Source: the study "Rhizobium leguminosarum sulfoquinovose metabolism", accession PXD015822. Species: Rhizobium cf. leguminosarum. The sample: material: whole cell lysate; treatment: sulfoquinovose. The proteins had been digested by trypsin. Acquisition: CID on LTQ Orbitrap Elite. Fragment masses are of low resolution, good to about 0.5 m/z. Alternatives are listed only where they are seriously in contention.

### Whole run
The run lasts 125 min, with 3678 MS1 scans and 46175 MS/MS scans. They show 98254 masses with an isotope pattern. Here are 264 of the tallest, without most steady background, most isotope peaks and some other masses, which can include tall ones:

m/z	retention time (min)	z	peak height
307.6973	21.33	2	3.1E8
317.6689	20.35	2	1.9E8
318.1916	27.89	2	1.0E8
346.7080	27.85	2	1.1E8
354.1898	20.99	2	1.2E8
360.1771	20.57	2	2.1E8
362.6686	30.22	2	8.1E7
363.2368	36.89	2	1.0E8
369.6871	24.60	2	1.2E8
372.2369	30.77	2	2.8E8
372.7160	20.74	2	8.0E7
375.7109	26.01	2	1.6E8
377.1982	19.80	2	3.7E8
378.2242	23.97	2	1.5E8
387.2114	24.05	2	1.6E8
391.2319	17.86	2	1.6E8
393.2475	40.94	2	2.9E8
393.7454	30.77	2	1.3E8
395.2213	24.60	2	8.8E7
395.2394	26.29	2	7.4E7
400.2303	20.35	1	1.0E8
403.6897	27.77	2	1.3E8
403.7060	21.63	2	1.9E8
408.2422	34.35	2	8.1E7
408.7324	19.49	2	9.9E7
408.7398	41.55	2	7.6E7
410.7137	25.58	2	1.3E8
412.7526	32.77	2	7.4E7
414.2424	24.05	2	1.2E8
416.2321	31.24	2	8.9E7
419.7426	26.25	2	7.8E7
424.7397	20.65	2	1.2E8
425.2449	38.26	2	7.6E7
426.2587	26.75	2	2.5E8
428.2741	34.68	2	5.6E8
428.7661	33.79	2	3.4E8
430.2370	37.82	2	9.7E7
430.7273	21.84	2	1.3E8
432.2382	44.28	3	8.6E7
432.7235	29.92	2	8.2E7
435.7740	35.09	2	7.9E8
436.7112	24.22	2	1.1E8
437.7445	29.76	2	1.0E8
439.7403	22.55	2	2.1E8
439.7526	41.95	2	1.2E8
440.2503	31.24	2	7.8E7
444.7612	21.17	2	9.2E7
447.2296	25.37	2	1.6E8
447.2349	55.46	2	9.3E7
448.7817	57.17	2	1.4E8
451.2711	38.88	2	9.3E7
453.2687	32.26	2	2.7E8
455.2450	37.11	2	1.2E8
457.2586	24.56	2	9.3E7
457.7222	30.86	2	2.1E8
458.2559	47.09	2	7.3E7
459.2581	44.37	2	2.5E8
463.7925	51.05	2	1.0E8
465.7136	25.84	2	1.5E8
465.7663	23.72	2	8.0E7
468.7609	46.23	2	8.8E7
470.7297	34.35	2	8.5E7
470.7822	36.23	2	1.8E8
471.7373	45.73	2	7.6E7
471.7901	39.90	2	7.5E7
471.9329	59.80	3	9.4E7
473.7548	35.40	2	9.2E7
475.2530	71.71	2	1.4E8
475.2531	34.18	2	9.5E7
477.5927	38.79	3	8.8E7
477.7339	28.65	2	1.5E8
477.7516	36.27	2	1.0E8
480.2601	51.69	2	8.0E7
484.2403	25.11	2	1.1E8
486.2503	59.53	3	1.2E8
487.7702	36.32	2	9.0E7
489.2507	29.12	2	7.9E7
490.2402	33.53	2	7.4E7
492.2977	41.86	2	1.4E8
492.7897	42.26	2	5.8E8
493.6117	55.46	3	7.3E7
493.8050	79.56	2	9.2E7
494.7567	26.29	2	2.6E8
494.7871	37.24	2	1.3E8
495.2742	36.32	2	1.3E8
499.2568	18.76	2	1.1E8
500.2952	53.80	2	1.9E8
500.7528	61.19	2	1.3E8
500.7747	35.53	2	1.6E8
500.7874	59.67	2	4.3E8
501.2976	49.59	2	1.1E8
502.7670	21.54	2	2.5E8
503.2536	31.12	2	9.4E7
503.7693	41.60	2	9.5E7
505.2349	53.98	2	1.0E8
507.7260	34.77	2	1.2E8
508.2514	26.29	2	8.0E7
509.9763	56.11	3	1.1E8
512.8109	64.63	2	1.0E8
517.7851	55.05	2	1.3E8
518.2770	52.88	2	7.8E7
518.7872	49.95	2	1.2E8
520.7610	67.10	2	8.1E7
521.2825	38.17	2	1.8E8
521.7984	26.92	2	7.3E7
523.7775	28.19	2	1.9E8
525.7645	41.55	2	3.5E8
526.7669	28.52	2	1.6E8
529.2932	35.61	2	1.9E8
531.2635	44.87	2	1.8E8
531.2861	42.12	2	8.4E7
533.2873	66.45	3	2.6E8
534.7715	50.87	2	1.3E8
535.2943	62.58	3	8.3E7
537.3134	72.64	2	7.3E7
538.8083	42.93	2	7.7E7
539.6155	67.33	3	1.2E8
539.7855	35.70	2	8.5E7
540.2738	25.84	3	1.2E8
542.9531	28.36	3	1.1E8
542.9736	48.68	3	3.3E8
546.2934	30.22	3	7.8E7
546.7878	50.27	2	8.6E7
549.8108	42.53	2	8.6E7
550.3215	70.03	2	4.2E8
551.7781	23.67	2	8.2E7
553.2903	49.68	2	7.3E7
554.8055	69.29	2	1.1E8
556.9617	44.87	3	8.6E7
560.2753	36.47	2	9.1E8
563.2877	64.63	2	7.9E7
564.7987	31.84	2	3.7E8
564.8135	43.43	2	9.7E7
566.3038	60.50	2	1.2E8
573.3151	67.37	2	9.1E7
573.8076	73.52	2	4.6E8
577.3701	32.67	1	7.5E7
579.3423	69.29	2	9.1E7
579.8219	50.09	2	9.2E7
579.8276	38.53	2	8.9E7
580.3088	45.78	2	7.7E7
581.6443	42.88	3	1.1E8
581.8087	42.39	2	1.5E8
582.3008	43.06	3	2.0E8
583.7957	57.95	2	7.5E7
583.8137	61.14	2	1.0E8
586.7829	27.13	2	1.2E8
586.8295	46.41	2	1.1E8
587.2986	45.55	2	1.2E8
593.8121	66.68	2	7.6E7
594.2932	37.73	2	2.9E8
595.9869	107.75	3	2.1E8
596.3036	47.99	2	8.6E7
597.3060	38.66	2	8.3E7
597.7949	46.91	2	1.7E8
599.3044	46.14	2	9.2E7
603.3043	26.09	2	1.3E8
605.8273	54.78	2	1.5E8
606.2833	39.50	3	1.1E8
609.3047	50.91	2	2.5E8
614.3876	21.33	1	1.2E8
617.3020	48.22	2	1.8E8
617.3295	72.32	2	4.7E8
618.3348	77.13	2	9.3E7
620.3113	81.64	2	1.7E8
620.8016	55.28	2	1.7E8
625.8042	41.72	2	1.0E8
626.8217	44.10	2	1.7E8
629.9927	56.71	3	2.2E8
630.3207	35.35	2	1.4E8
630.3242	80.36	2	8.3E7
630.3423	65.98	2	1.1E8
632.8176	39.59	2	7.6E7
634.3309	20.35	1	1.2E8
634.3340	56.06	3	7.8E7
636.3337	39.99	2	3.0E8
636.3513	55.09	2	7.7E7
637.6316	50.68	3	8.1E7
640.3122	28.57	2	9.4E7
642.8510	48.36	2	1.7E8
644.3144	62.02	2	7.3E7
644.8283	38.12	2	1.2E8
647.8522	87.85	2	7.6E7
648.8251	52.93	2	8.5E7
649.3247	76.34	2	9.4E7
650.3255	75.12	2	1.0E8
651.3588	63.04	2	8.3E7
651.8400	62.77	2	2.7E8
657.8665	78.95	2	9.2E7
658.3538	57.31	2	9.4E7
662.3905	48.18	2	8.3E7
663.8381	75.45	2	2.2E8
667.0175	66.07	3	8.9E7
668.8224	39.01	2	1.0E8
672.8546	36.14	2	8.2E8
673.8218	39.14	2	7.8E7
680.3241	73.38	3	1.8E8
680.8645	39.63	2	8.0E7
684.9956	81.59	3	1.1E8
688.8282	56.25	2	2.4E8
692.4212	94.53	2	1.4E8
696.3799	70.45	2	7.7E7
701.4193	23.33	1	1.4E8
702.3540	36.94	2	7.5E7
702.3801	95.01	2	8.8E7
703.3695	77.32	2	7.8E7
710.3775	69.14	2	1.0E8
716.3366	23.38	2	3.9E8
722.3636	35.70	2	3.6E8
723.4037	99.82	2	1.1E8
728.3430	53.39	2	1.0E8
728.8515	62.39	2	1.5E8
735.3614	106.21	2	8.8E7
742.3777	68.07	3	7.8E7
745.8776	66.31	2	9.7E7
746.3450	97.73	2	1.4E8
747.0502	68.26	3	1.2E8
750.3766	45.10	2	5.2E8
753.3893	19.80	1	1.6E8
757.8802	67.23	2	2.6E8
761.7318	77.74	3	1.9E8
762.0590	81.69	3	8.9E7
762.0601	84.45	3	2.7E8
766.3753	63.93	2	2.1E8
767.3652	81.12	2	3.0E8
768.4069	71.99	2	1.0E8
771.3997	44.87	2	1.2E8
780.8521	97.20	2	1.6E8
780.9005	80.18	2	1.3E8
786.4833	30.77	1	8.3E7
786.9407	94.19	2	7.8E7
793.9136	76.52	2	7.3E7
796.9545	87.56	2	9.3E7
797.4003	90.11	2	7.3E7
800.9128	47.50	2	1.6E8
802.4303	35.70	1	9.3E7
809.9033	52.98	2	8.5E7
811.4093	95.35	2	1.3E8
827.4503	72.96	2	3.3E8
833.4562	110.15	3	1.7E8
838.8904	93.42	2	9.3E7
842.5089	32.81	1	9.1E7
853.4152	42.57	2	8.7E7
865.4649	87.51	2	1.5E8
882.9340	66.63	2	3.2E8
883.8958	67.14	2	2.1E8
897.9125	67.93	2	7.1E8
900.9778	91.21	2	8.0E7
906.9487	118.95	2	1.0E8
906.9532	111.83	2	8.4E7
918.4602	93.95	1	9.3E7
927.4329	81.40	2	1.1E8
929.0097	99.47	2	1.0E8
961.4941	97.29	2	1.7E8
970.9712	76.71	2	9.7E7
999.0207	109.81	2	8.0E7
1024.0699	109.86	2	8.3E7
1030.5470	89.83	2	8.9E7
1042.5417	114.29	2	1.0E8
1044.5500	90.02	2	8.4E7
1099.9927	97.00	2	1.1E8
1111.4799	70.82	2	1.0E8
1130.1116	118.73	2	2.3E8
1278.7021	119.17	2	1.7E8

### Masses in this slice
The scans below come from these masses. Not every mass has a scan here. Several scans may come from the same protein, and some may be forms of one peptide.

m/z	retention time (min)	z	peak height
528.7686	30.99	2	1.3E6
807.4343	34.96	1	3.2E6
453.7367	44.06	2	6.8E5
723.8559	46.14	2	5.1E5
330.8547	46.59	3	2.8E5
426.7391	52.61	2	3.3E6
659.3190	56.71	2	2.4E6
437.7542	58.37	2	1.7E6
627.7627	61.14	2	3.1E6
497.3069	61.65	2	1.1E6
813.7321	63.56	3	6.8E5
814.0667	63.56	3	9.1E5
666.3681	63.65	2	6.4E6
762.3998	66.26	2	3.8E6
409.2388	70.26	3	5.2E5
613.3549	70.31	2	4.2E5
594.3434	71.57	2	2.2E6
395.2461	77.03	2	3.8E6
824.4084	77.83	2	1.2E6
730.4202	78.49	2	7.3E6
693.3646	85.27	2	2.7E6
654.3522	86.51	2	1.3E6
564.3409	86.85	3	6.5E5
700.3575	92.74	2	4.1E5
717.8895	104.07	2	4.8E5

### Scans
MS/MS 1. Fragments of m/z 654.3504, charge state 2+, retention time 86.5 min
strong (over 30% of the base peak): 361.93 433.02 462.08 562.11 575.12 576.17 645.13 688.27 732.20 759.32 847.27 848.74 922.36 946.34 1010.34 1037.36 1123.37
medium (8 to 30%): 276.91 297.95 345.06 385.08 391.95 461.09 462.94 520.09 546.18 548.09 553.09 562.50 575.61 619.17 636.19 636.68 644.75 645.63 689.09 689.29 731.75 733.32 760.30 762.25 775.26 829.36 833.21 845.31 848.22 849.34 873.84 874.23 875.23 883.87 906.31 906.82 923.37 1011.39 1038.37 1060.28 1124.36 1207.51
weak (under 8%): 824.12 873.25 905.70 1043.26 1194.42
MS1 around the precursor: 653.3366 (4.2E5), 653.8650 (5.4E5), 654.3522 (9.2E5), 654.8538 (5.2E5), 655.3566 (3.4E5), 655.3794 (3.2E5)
Ion assignments: y3 +NTK (361.93), y4 +A (433.02), y5 +I (546.18), y6 +W (732.20), y7 +D (847.27), y8 +Y (1010.34), y9 +I (1123.37), y9++ (562.11), y10 +A (1194.42), b3 +LAI (297.95), b4 +Y (461.09), b5 +D (576.17), b6 +W (762.25), b7 +I (875.23), b8 +A (946.34), b9 +N (1060.28), y3-NH3 (345.06), b9-NH3 (1043.26), a5 (548.09), p-H2O++ (645.13), y6 M+1 (733.32), y7 M+1 (848.22), y8 M+1 (1011.39), y9 M+1 (1124.36)
Candidates, best first:
* LAIYDWIANTK - 99%

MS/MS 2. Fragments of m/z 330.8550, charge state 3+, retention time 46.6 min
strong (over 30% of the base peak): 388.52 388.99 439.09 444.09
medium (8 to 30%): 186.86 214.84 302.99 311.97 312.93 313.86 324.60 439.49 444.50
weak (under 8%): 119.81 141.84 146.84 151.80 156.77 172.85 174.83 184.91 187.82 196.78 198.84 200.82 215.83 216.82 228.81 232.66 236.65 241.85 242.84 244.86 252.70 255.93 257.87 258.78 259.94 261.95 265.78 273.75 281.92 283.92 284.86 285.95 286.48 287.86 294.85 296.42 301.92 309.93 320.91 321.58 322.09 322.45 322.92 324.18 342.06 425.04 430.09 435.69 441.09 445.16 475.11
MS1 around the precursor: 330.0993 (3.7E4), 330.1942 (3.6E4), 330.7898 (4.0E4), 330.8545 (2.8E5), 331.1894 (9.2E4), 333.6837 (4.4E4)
Ion assignments: y1 +R (174.83), y2 +H (311.97), y4++ +FL (286.48), y6++ +GF (388.52), y7++ +T (439.09), b2 +LT (214.84), a2 (186.86), p-H2O+++ (324.60)
Candidates, best first:
* LTGFFLHR - 98%

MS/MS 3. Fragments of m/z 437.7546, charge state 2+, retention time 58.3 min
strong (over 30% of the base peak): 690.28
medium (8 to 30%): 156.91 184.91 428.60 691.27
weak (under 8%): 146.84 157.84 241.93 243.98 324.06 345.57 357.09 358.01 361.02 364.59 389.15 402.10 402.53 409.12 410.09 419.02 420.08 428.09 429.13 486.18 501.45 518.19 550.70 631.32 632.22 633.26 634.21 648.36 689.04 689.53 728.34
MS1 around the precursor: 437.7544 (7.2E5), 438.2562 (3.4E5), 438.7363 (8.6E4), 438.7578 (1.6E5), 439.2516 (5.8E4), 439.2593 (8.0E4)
Ion assignments: y2 +PK (243.98), y4 +EI (486.18), y5 +F (633.26), y6 +G (690.28), y7++ +L (402.10), b2 +AL (184.91), b3 +G (241.93), b6 +FEI (631.32), a2 (156.91), p-H2O++ (428.60), b6 M+1 (632.22), y5 M+1 (634.21), y6 M+1 (691.27)
Candidates, best first:
* ALGFEIPK - 99%

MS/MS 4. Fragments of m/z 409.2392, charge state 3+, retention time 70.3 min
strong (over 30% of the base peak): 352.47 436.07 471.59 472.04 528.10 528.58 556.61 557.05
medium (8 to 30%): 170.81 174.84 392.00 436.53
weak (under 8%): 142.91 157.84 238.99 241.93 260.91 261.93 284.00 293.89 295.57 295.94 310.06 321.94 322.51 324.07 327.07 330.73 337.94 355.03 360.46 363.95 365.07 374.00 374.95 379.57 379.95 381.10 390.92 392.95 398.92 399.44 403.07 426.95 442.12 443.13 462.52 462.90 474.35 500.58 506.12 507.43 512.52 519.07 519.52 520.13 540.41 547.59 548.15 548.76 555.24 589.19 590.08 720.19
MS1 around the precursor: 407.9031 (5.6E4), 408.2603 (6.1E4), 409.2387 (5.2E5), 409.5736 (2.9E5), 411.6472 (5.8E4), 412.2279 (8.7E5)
Ion assignments: y1 +R (174.84), y4 +IFA (506.12), y5++ +H (321.94), y6++ +D (379.57), y7++ +I (436.07), y8++ +A (471.59), y9++ +I (528.10), y9+++ (352.47), y10++ +G (556.61), b2 +LG (170.81), b3 +I (284.00), b4 +A (355.03), b7 +IDH (720.19), b7++ (360.46), y1-NH3 (157.84)
Candidates, best first:
* LGIAIDHIFAR - 99%

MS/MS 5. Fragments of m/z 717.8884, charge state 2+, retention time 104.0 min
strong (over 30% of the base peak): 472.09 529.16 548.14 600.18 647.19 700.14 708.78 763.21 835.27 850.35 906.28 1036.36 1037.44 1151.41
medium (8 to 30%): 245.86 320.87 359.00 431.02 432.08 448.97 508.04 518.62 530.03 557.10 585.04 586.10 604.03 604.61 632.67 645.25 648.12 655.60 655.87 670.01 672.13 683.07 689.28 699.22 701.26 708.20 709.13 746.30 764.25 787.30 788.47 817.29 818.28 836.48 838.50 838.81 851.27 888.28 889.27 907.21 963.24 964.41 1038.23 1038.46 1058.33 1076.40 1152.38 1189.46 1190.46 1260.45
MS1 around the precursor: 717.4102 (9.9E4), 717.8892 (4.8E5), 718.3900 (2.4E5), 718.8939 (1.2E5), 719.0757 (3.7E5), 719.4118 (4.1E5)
Ion assignments: y2 +AR (245.86), y3 +L (359.00), y4 +L (472.09), y5 +G (529.16), y6 +A (600.18), y7 +Y (763.21), y8 +S (850.35), y9 +W (1036.36), y9++ (518.62), y10 +D (1151.41), y11++ +I (632.67), y12++ +L (689.28), b5 (585.04), b6 +S (672.13), b7 +Y (835.27), b8 +A (906.28), b9 +G (963.24), b10 +L (1076.40), b11 +L (1189.46), b12 +A (1260.45), b7-H2O (817.29), b8-H2O (888.28), b10-H2O (1058.33), a5 (557.10), p-H2O++ (708.78), y5 M+1 (530.03), b5 M+1 (586.10), y7 M+1 (764.25), b7-H2O M+1 (818.28), y8 M+1 (851.27), b8-H2O M+1 (889.27), b8 M+1 (907.21), b9 M+1 (964.41), y9 M+1 (1037.44), y10 M+1 (1152.38), b11 M+1 (1190.46)
Candidates, best first:
* GLIDWSYAGLLAR - 99%

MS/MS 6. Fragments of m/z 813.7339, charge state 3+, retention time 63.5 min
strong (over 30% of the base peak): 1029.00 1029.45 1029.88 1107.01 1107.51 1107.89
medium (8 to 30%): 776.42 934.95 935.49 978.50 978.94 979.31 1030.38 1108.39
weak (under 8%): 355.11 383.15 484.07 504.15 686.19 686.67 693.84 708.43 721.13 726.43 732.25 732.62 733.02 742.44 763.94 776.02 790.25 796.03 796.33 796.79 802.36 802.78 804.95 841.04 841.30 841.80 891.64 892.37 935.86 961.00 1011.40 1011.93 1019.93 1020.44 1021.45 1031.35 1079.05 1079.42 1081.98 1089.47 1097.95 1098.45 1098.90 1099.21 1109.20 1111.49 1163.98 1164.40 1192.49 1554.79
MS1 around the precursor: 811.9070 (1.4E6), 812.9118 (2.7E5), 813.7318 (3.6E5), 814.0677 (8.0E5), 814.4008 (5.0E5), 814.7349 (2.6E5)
Ion assignments: y4 (504.15), y14++ (841.04), y15++ +T (891.64), y16++ +S (934.95), y17++ +S (978.94), y18++ +T (1029.45), y20++ +GV (1107.01), y21+++ +L (776.42), b4 (383.15)
Candidates, best first:
* ILGVTSSTAQESYANHLYPEMK - 99%

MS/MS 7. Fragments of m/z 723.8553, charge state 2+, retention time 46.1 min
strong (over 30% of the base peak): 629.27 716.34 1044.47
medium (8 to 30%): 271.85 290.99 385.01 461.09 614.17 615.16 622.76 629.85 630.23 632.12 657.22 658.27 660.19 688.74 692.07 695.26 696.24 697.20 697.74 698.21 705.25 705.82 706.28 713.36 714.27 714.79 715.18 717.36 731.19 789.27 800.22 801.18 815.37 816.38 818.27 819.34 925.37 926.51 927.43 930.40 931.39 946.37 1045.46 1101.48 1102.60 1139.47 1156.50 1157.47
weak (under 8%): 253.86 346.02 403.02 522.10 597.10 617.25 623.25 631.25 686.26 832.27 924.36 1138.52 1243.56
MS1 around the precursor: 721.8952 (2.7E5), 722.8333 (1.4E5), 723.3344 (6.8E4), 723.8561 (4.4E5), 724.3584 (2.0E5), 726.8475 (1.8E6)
Ion assignments: y3 +SGK (290.99), y5 +GL (461.09), y7 +PA (629.27), y8 +S (716.34), y9 +V (815.37), y10 +D (930.40), y11 +N (1044.47), y13++ +SI (622.76), b4 (403.02), b6 +ND (632.12), b7 +V (731.19), b8 +S (818.27), b12 (1156.50), b13 +S (1243.56), b4-H2O (385.01), b6-H2O (614.17), b8-H2O (800.22), b12-H2O (1138.52), b12-NH3 (1139.47), p-H2O++ (714.79), y8 M+1 (717.36), y9 M+1 (816.38), b8 M+1 (819.34), y10 M+1 (931.39), y11 M+1 (1045.46)
Candidates, best first:
* DSSINDVSPAGLSGK - 99%

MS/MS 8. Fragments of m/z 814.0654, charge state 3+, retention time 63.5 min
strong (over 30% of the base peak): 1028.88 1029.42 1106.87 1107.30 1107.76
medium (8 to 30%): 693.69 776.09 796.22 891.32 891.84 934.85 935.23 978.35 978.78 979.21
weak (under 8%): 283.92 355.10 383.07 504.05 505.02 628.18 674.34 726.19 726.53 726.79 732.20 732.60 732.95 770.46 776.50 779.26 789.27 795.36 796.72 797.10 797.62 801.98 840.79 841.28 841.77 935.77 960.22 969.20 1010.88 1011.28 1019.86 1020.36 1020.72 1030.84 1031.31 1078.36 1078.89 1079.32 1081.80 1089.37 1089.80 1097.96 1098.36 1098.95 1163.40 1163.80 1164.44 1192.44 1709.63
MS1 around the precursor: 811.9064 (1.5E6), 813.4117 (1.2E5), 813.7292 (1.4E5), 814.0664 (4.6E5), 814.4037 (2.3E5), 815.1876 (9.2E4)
Ion assignments: y8 (1031.31), y15++ (891.32), y16++ +S (935.23), y17++ +S (978.35), y18++ +T (1029.42), y20++ +GV (1107.30), y21++ +L (1163.80), y21+++ (776.09), b4 (383.07), b20++ (1081.80), y13-H2O++ (796.22)
Candidates, best first:
* ILGVTSSTAQESYANHLYPEMK isolated at M+1 - 95%

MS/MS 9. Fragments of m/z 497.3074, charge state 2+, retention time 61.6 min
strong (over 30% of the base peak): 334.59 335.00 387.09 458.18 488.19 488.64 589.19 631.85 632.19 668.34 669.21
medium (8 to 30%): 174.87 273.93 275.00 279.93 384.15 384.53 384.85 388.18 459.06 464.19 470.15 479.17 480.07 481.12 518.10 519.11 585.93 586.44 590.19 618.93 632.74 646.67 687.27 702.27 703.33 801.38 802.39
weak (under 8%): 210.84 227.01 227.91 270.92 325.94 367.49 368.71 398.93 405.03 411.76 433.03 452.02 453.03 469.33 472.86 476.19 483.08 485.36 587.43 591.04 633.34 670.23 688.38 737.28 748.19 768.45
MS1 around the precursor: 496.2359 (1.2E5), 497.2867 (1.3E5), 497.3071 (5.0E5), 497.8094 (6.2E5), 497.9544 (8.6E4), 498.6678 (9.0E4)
Ion assignments: y1 +R (174.87), y2 +V (273.93), y3 +L (387.09), y4 +A (458.18), y6 +PL (668.34), y6++ (334.59), y7++ +V (384.15), b2 +EP (227.01), b3 +V (325.94), b4-H2O (405.03), b5-H2O (518.10), b6-H2O (589.19), b7-H2O (702.27), b8-H2O (801.38), p-H2O++ (488.19), y3 M+1 (388.18), y4 M+1 (459.06), b8-H2O M+1 (802.39)
Candidates, best first:
* EPVPLALVR - 95%

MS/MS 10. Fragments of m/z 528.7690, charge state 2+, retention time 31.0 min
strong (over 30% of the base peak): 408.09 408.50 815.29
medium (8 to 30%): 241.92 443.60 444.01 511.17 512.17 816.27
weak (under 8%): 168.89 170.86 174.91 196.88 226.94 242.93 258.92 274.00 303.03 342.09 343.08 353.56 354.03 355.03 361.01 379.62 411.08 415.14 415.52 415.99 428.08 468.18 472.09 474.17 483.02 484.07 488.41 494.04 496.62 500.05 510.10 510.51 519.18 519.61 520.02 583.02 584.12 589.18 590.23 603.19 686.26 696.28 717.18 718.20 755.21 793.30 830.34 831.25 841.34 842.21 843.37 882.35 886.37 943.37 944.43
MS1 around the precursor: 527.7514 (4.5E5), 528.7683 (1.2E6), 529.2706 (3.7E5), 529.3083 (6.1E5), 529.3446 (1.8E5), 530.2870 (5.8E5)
Ion assignments: y1 +R (174.91), y3 +GE (361.01), y4 +I (474.17), y5 +D (589.18), y6 +E (718.20), y7 +P (815.29), y7++ (408.09), y8 +A (886.37), y8++ (443.60), y9 +G (943.37), y9++ (472.09), b2 +LG (170.86), b3 +A (241.92), b6 +PED (583.02), b7 +I (696.28), p-H2O++ (519.61), b6 M+1 (584.12), y5 M+1 (590.23), y7 M+1 (816.27), y9 M+1 (944.43)
Candidates, best first:
* LGAPEDIGER - 99%

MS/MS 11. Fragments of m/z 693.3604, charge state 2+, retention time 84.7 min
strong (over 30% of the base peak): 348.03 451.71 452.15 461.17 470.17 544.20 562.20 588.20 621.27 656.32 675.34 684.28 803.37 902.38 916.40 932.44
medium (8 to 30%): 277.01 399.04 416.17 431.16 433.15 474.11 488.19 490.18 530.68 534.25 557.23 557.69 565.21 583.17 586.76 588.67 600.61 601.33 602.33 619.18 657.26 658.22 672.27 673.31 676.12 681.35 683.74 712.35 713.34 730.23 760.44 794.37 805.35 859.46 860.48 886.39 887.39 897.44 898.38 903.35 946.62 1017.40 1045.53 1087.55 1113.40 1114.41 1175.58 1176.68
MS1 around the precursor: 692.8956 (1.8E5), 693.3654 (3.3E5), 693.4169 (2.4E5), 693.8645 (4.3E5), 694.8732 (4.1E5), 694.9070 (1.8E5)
Ion assignments: y4 (470.17), y5 +W (656.32), y6 +F (803.37), y7 +E (932.44), y8 +L (1045.53), y10++ +PV (621.27), b6 (583.17), b7 +F (730.23), b8 +W (916.40), b10 +PT (1114.41), b6-H2O (565.21), b7-H2O (712.35), b8-H2O (898.38), p-H2O++ (684.28), y5 M+1 (657.26)
Candidates, best first:
* GSPVLEFWPTPR - 99%

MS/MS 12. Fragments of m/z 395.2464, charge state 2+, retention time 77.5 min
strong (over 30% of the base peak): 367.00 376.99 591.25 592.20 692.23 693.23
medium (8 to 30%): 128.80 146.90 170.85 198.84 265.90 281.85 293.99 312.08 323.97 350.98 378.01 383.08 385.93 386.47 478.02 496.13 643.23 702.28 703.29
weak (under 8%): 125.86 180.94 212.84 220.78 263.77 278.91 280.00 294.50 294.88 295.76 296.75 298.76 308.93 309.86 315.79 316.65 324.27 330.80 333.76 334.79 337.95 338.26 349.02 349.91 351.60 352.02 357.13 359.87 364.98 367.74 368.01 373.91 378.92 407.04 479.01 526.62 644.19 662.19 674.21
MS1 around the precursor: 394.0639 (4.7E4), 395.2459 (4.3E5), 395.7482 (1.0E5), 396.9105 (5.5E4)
Ion assignments: -
Candidates, best first: none found

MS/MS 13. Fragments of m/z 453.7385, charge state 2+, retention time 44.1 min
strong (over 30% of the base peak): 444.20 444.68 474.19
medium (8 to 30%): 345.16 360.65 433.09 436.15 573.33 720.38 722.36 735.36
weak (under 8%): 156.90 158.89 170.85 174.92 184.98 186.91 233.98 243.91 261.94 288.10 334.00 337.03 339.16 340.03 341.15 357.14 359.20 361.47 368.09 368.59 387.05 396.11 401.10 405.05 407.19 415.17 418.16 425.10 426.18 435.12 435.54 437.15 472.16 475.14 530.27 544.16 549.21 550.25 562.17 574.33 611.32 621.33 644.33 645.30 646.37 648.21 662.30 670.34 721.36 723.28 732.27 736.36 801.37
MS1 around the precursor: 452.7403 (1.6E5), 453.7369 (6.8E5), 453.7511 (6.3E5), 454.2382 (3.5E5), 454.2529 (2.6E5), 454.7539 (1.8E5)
Ion assignments: y1 +R (174.92), y3 +GL (345.16), y4 +E (474.19), y5 +V (573.33), y6 +F (720.38), y6++ (360.65), y7++ +D (418.16), b2 +AD (186.91), b3 +F (334.00), b4 +V (433.09), b5 +E (562.17), b7 +GL (732.27), b4-H2O (415.17), p-H2O++ (444.68), y4 M+1 (475.14), y5 M+1 (574.33), y6 M+1 (721.36)
Candidates, best first:
* ADFVEGLR - 99%

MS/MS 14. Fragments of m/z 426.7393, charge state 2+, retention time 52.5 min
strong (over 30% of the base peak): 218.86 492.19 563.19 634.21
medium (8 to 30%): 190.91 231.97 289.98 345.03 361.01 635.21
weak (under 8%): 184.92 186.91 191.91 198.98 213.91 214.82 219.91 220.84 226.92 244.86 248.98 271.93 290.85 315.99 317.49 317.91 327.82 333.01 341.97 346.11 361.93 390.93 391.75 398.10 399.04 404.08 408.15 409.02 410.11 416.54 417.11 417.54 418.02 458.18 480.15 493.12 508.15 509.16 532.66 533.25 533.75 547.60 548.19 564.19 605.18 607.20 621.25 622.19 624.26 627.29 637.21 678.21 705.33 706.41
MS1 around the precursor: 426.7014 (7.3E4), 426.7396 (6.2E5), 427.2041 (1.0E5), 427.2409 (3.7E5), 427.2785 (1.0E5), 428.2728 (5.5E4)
Ion assignments: y2 +GR (231.97), y3 +L (345.03), y4 +F (492.19), y5 +A (563.19), y6 +A (634.21), y7 +A (705.33), b2 +FA (218.86), b3 +A (289.98), b4 +A (361.01), b5 +F (508.15), b6 +L (621.25), a2 (190.91), a4 (333.01), a5 (480.15), b4 M+1 (361.93), y4 M+1 (493.12), b5 M+1 (509.16), y5 M+1 (564.19), b6 M+1 (622.19), y6 M+1 (635.21), y7 M+1 (706.41)
Candidates, best first:
* FAAAFLGR - 99%

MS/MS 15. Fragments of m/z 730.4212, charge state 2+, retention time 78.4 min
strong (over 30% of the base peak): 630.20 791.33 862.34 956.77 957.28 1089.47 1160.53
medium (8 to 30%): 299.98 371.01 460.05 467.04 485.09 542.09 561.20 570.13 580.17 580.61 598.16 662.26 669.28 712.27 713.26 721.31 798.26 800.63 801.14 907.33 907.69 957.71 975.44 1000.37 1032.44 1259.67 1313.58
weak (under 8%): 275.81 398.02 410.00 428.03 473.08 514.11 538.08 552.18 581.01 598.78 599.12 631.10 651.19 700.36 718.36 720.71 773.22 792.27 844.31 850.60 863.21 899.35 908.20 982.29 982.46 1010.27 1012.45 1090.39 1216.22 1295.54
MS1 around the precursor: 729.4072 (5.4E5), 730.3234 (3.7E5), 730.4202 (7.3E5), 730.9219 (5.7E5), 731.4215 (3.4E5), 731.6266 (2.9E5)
Ion assignments: y4 (460.05), y5 +T (561.20), y6 +T (662.26), y7 +E (791.33), y8 +A (862.34), y9 +I (975.44), y10 +G (1032.44), y11 +G (1089.47), y12 +A (1160.53), y12++ (580.61), y13 +V (1259.67), y13++ (630.20), b3 +SLV (299.98), b4 +A (371.01), b5 +G (428.03), b6 +G (485.09), b7 +I (598.16), b8 +A (669.28), b9 +E (798.26), b10 +T (899.35), b11 +T (1000.37), b14 +SLL (1313.58), y7-H2O (773.22), y8-H2O (844.31), b5-H2O (410.00), b6-H2O (467.04), b7-H2O (580.17), b8-H2O (651.19), b11-H2O (982.46), b14-H2O (1295.54), p-H2O++ (721.31), y7 M+1 (792.27), y8 M+1 (863.21), y11 M+1 (1090.39)
Candidates, best first:
* SLVAGGIAETTSLLK - 99%

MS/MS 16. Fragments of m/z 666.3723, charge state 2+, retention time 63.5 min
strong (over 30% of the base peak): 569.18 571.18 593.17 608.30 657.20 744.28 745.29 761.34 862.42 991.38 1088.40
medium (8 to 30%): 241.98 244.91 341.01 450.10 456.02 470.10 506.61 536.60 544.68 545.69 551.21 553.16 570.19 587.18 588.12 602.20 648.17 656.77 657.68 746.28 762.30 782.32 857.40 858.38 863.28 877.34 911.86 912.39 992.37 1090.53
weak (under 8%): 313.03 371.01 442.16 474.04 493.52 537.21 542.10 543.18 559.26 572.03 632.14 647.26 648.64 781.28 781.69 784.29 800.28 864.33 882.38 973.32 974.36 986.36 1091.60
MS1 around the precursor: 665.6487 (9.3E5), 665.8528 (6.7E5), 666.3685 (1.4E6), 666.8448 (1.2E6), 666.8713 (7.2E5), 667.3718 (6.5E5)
Ion assignments: y3 +FQR (450.10), y4 +T (551.21), y6 +PL (761.34), y7 +T (862.42), y8 +E (991.38), y9 +V (1090.53), y10++ +I (602.20), b3 +GAI (241.98), b4 +V (341.01), b5 +E (470.10), b6 +T (571.18), b8 +PL (781.28), b9 +T (882.38), y5-NH3 (647.26), y6-NH3 (744.28), y8-H2O (973.32), y8-NH3 (974.36), b6-H2O (553.16), a4 (313.03), a5 (442.16), p-H2O++ (657.20), b6 M+1 (572.03), y6-NH3 M+1 (745.29), y6 M+1 (762.30), y7 M+1 (863.28), y8 M+1 (992.37), y9 M+1 (1091.60)
Candidates, best first:
* GAIVETPLTFQR - 90%

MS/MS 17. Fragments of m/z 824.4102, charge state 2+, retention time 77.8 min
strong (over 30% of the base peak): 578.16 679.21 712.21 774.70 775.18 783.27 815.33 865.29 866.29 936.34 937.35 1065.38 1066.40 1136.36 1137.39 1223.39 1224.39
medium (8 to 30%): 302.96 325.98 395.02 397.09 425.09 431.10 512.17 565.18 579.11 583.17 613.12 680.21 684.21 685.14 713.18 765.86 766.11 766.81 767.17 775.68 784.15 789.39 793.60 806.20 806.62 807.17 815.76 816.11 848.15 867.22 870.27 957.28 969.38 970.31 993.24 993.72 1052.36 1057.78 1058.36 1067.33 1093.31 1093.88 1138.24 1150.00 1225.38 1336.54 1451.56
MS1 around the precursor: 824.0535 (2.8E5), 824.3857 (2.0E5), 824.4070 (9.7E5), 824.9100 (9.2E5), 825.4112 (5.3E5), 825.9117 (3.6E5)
Ion assignments: y3 +GAR (302.96), y4 +Q (431.10), y5 +F (578.16), y6 +T (679.21), y7 +W (865.29), y8 +A (936.34), y9 +E (1065.38), y10 +A (1136.36), y11 +S (1223.39), y12 +L (1336.54), y13 +D (1451.56), y14++ +P (775.18), b4 (425.09), b5 +S (512.17), b6 +A (583.17), b7 +E (712.21), b8 +A (783.27), b9 +W (969.38), b6-H2O (565.18), b10-H2O (1052.36), a4 (397.09), a7 (684.21), p-H2O++ (815.33), y5 M+1 (579.11), y6 M+1 (680.21), b7 M+1 (713.18), b8 M+1 (784.15), y7 M+1 (866.29), y8 M+1 (937.35), b9 M+1 (970.31), y9 M+1 (1066.40), y10 M+1 (1137.39)
Candidates, best first:
* VPDLSAEAWTFQGAR - 99%

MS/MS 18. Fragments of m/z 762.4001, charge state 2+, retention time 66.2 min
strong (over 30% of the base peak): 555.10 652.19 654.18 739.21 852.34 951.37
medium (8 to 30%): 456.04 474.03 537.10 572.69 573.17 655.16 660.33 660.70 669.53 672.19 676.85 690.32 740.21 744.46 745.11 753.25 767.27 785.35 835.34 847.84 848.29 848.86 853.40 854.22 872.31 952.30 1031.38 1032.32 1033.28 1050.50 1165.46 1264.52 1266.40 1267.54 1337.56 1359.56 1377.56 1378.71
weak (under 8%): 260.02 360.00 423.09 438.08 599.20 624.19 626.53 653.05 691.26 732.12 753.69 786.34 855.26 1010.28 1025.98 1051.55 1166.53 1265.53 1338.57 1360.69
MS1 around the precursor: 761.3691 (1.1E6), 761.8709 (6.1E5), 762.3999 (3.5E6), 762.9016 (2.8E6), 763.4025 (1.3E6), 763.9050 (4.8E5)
Ion assignments: y2 +IK (260.02), y3 +Y (423.09), y4 +N (537.10), y5 +D (652.19), y6 +S (739.21), y7 +L (852.34), y8 +V (951.37), y9 +V (1050.50), y10 +D (1165.46), y11 +T (1266.40), y12 +A (1337.56), b5 (474.03), b6 +V (573.17), b7 +V (672.19), b8 +L (785.35), b9 +S (872.31), b12 +DNY (1264.52), b13 +I (1377.56), y7-NH3 (835.34), y12-H2O++ (660.33), b5-H2O (456.04), b6-H2O (555.10), b7-H2O (654.18), b8-H2O (767.27), b13-H2O (1359.56), p-H2O++ (753.25), y5 M+1 (653.05), b7-H2O M+1 (655.16), y6 M+1 (740.21), b8 M+1 (786.34), y7 M+1 (853.40), y8 M+1 (952.30), y9 M+1 (1051.55), y10 M+1 (1166.53), b12 M+1 (1265.53), y11 M+1 (1267.54), y12 M+1 (1338.57), b13-H2O M+1 (1360.69), b13 M+1 (1378.71)
Candidates, best first:
* SVATDVVLSDNYIK - 99%

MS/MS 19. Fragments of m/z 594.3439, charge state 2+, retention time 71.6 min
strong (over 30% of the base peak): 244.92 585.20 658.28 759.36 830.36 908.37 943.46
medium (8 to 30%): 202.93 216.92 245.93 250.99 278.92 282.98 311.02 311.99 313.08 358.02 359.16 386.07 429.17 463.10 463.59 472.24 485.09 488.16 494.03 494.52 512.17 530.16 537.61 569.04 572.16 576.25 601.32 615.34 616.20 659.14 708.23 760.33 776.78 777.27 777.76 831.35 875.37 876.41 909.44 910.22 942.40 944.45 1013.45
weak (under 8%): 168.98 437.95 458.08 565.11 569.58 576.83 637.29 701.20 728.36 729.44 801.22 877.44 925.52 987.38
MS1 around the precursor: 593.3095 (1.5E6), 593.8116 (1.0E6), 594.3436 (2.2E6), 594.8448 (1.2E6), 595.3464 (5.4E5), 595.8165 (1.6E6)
Ion assignments: y3 +LAR (359.16), y4 +E (488.16), y5 +L (601.32), y6 +G (658.28), y7 +T (759.36), y8 +A (830.36), y9 +I (943.46), y9++ (472.24), b2 +IM (244.92), b3 +I (358.02), b4 +A (429.17), b5 +T (530.16), b9 (942.40), b10 +A (1013.45), y9-H2O (925.52), b5-H2O (512.17), p-H2O++ (585.20), y6 M+1 (659.14), y7 M+1 (760.33), y8 M+1 (831.35), y9 M+1 (944.45)
Candidates, best first:
* IMIATGLELAR - 99%

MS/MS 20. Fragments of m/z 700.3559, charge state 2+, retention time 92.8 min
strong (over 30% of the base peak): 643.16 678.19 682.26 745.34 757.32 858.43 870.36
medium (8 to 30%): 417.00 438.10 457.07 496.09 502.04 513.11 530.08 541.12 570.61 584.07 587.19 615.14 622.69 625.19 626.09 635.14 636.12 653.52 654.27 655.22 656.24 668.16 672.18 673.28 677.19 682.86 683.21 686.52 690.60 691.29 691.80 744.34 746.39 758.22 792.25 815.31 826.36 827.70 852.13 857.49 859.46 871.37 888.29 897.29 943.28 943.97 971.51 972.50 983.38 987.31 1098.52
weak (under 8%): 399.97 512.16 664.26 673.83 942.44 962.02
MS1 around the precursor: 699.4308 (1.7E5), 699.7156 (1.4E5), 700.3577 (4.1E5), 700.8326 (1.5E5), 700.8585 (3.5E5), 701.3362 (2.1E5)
Ion assignments: y7 (757.32), y8 +I (870.36), y9 +I (983.38), y10 +D (1098.52), b3 +WDD (417.00), b4 +I (530.08), b5 +I (643.16), b3-NH3 (399.97), b4-H2O (512.16), b5-H2O (625.19), a4 (502.04), a5 (615.14), p-H2O++ (691.29), y7 M+1 (758.22), y8 M+1 (871.37)
Candidates, best first:
* WDDIIPDLVADK - 50%

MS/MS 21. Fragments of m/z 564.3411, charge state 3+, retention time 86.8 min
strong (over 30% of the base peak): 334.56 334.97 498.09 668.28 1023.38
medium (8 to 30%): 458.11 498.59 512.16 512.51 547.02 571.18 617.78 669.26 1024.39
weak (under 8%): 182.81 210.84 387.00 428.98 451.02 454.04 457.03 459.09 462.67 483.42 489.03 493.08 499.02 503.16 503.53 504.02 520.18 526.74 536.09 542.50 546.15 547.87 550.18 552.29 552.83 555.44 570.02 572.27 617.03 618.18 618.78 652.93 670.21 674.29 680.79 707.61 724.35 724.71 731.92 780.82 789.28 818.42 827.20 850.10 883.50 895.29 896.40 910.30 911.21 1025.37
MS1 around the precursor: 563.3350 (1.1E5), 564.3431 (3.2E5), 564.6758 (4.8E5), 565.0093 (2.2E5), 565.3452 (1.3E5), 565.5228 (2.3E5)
Against scan 9, the neutral mass is about 697.40 Da heavier. Shared peaks include that scan's y4, y6 and y6++. Moved by the same mass: that scan's b3 to 1023.38 (b9 here).
Ion assignments: y4 (458.11), y5 +L (571.18), y6 +P (668.28), y6++ (334.56), y11++ (617.78), y12++ +I (674.29), y13++ +D (731.92), y14++ +D (789.28), b4 (457.03), b7 +LKE (827.20), b8++ +P (462.67), b9 +V (1023.38), b9++ (512.16), y4 M+1 (459.09), y5 M+1 (572.27), y6 M+1 (669.26), b9 M+1 (1024.39)
Candidates, best first:
* LDDILKEPVPLALVR - 99%

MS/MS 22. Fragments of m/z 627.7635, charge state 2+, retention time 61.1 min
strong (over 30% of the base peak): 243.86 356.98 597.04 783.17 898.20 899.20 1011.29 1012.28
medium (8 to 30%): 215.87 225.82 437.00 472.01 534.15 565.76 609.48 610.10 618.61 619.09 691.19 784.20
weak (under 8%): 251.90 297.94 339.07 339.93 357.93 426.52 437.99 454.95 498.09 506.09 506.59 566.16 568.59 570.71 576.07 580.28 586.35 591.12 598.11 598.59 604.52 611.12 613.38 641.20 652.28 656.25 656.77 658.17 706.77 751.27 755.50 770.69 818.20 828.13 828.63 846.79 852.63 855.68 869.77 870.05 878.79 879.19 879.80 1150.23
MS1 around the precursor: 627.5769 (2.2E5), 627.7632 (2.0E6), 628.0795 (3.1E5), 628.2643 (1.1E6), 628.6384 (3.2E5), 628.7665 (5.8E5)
Ion assignments: y3 +FDR (437.00), y4 +C(+57.02) (597.04), y5 +W (783.17), y6 +D (898.20), y7 +I (1011.29), y7++ (506.09), y8++ +E (570.71), b2 +NE (243.86), b3 +I (356.98), b4 +D (472.01), b5 +W (658.17), b6 +C(+57.02) (818.20), b2-H2O (225.82), b3-H2O (339.07), b4-NH3 (454.95), a2 (215.87), p-H2O++ (618.61), b3 M+1 (357.93), y3 M+1 (437.99), y4 M+1 (598.11), y5 M+1 (784.20), y6 M+1 (899.20), y7 M+1 (1012.28)
Candidates, best first:
* NEIDWC(+57.02)FDR - 99%

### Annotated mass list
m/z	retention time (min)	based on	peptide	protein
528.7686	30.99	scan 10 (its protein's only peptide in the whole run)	LGAPEDIGER	HTH-type transcriptional regulator TtuA (A0A2Z4YBI6) (rests on one peptide)
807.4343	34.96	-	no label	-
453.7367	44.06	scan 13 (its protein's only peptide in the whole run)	ADFVEGLR	Branched-chain amino acid ABC transporter permease (A0A154I7S7) (rests on one peptide)
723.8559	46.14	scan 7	DSSINDVSPAGLSGK	Transporter substrate-binding domain-containing protein (A0A7Y2R8B4)
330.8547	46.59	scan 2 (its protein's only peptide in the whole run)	LTGFFLHR	recO (rests on one peptide)
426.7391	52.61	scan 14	FAAAFLGR	Glycosyl transferase (A0A1L3Z4E0)
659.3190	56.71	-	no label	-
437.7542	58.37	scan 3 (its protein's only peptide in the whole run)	ALGFEIPK	Glutathione S-transferase (A0A154IE79) (rests on one peptide)
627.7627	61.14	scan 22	NEIDWC(+57.02)FDR	Glycosyl transferase (A0A1L3Z4E0)
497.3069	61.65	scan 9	EPVPLALVR	Fis family transcriptional regulator (A0A179BSN9)
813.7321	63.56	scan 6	ILGVTSSTAQESYANHLYPEMK	Transporter substrate-binding domain-containing protein (A0A7Y2R8B4)
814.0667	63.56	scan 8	ILGVTSSTAQESYANHLYPEMK isolated at M+1	Transporter substrate-binding domain-containing protein (A0A7Y2R8B4)
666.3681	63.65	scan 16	GAIVETPLTFQR	Glycosyl transferase (A0A1L3Z4E0)
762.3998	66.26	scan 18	SVATDVVLSDNYIK	Glycosyl transferase (A0A1L3Z4E0)
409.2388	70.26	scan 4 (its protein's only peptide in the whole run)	LGIAIDHIFAR	Endonuclease (A0A154IF28) (rests on one peptide)
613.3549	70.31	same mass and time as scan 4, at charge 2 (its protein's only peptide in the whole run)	LGIAIDHIFAR	Endonuclease (A0A154IF28) (rests on one peptide)
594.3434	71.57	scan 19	IMIATGLELAR	Glycosyl transferase (A0A1L3Z4E0)
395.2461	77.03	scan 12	no label	-
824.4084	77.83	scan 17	VPDLSAEAWTFQGAR	Fis family transcriptional regulator (A0A179BSN9)
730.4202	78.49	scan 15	SLVAGGIAETTSLLK	Glycosyl transferase (A0A1L3Z4E0)
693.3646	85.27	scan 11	GSPVLEFWPTPR	Cell envelope biogenesis protein AsmA (A0A2K9YXY2)
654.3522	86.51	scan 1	LAIYDWIANTK	Transporter substrate-binding domain-containing protein (A0A7Y2R8B4)
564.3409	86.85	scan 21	LDDILKEPVPLALVR	Fis family transcriptional regulator (A0A179BSN9)
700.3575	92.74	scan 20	WDDIIPDLVADK (uncertain)	Transporter substrate-binding domain-containing protein (A0A7Y2R8B4), if the peptide is right
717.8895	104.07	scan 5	GLIDWSYAGLLAR	Cell envelope biogenesis protein AsmA (A0A2K9YXY2)

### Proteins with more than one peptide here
- Scans 1, 6, 7 and 8: 3 peptides of Transporter substrate-binding domain-containing protein (HLI17_22635, A0A7Y2R8B4, Rhizobium laguerreae). These scans cover residues 131-167 and 194-204 of its 267 residues. Scan 20 may belong here too.
- Scans 5 and 11: 2 peptides of Cell envelope biogenesis protein AsmA (CUJ84_Chr000437, A0A2K9YXY2, Rhizobium leguminosarum). These scans cover residues 79-90 and 149-161 of its 635 residues.
- Scans 9, 17 and 21: 3 peptides of Fis family transcriptional regulator (A4U53_02405, A0A179BSN9, Rhizobium leguminosarum). These scans cover residues 57-71 and 187-201 of its 281 residues.
- Scans 14, 15, 16, 18, 19 and 22: 6 peptides of Glycosyl transferase (BMW22_01770, A0A1L3Z4E0, Rhizobium leguminosarum). These scans cover residues 105-113, 166-199, 219-229 and 240-254 of its 294 residues.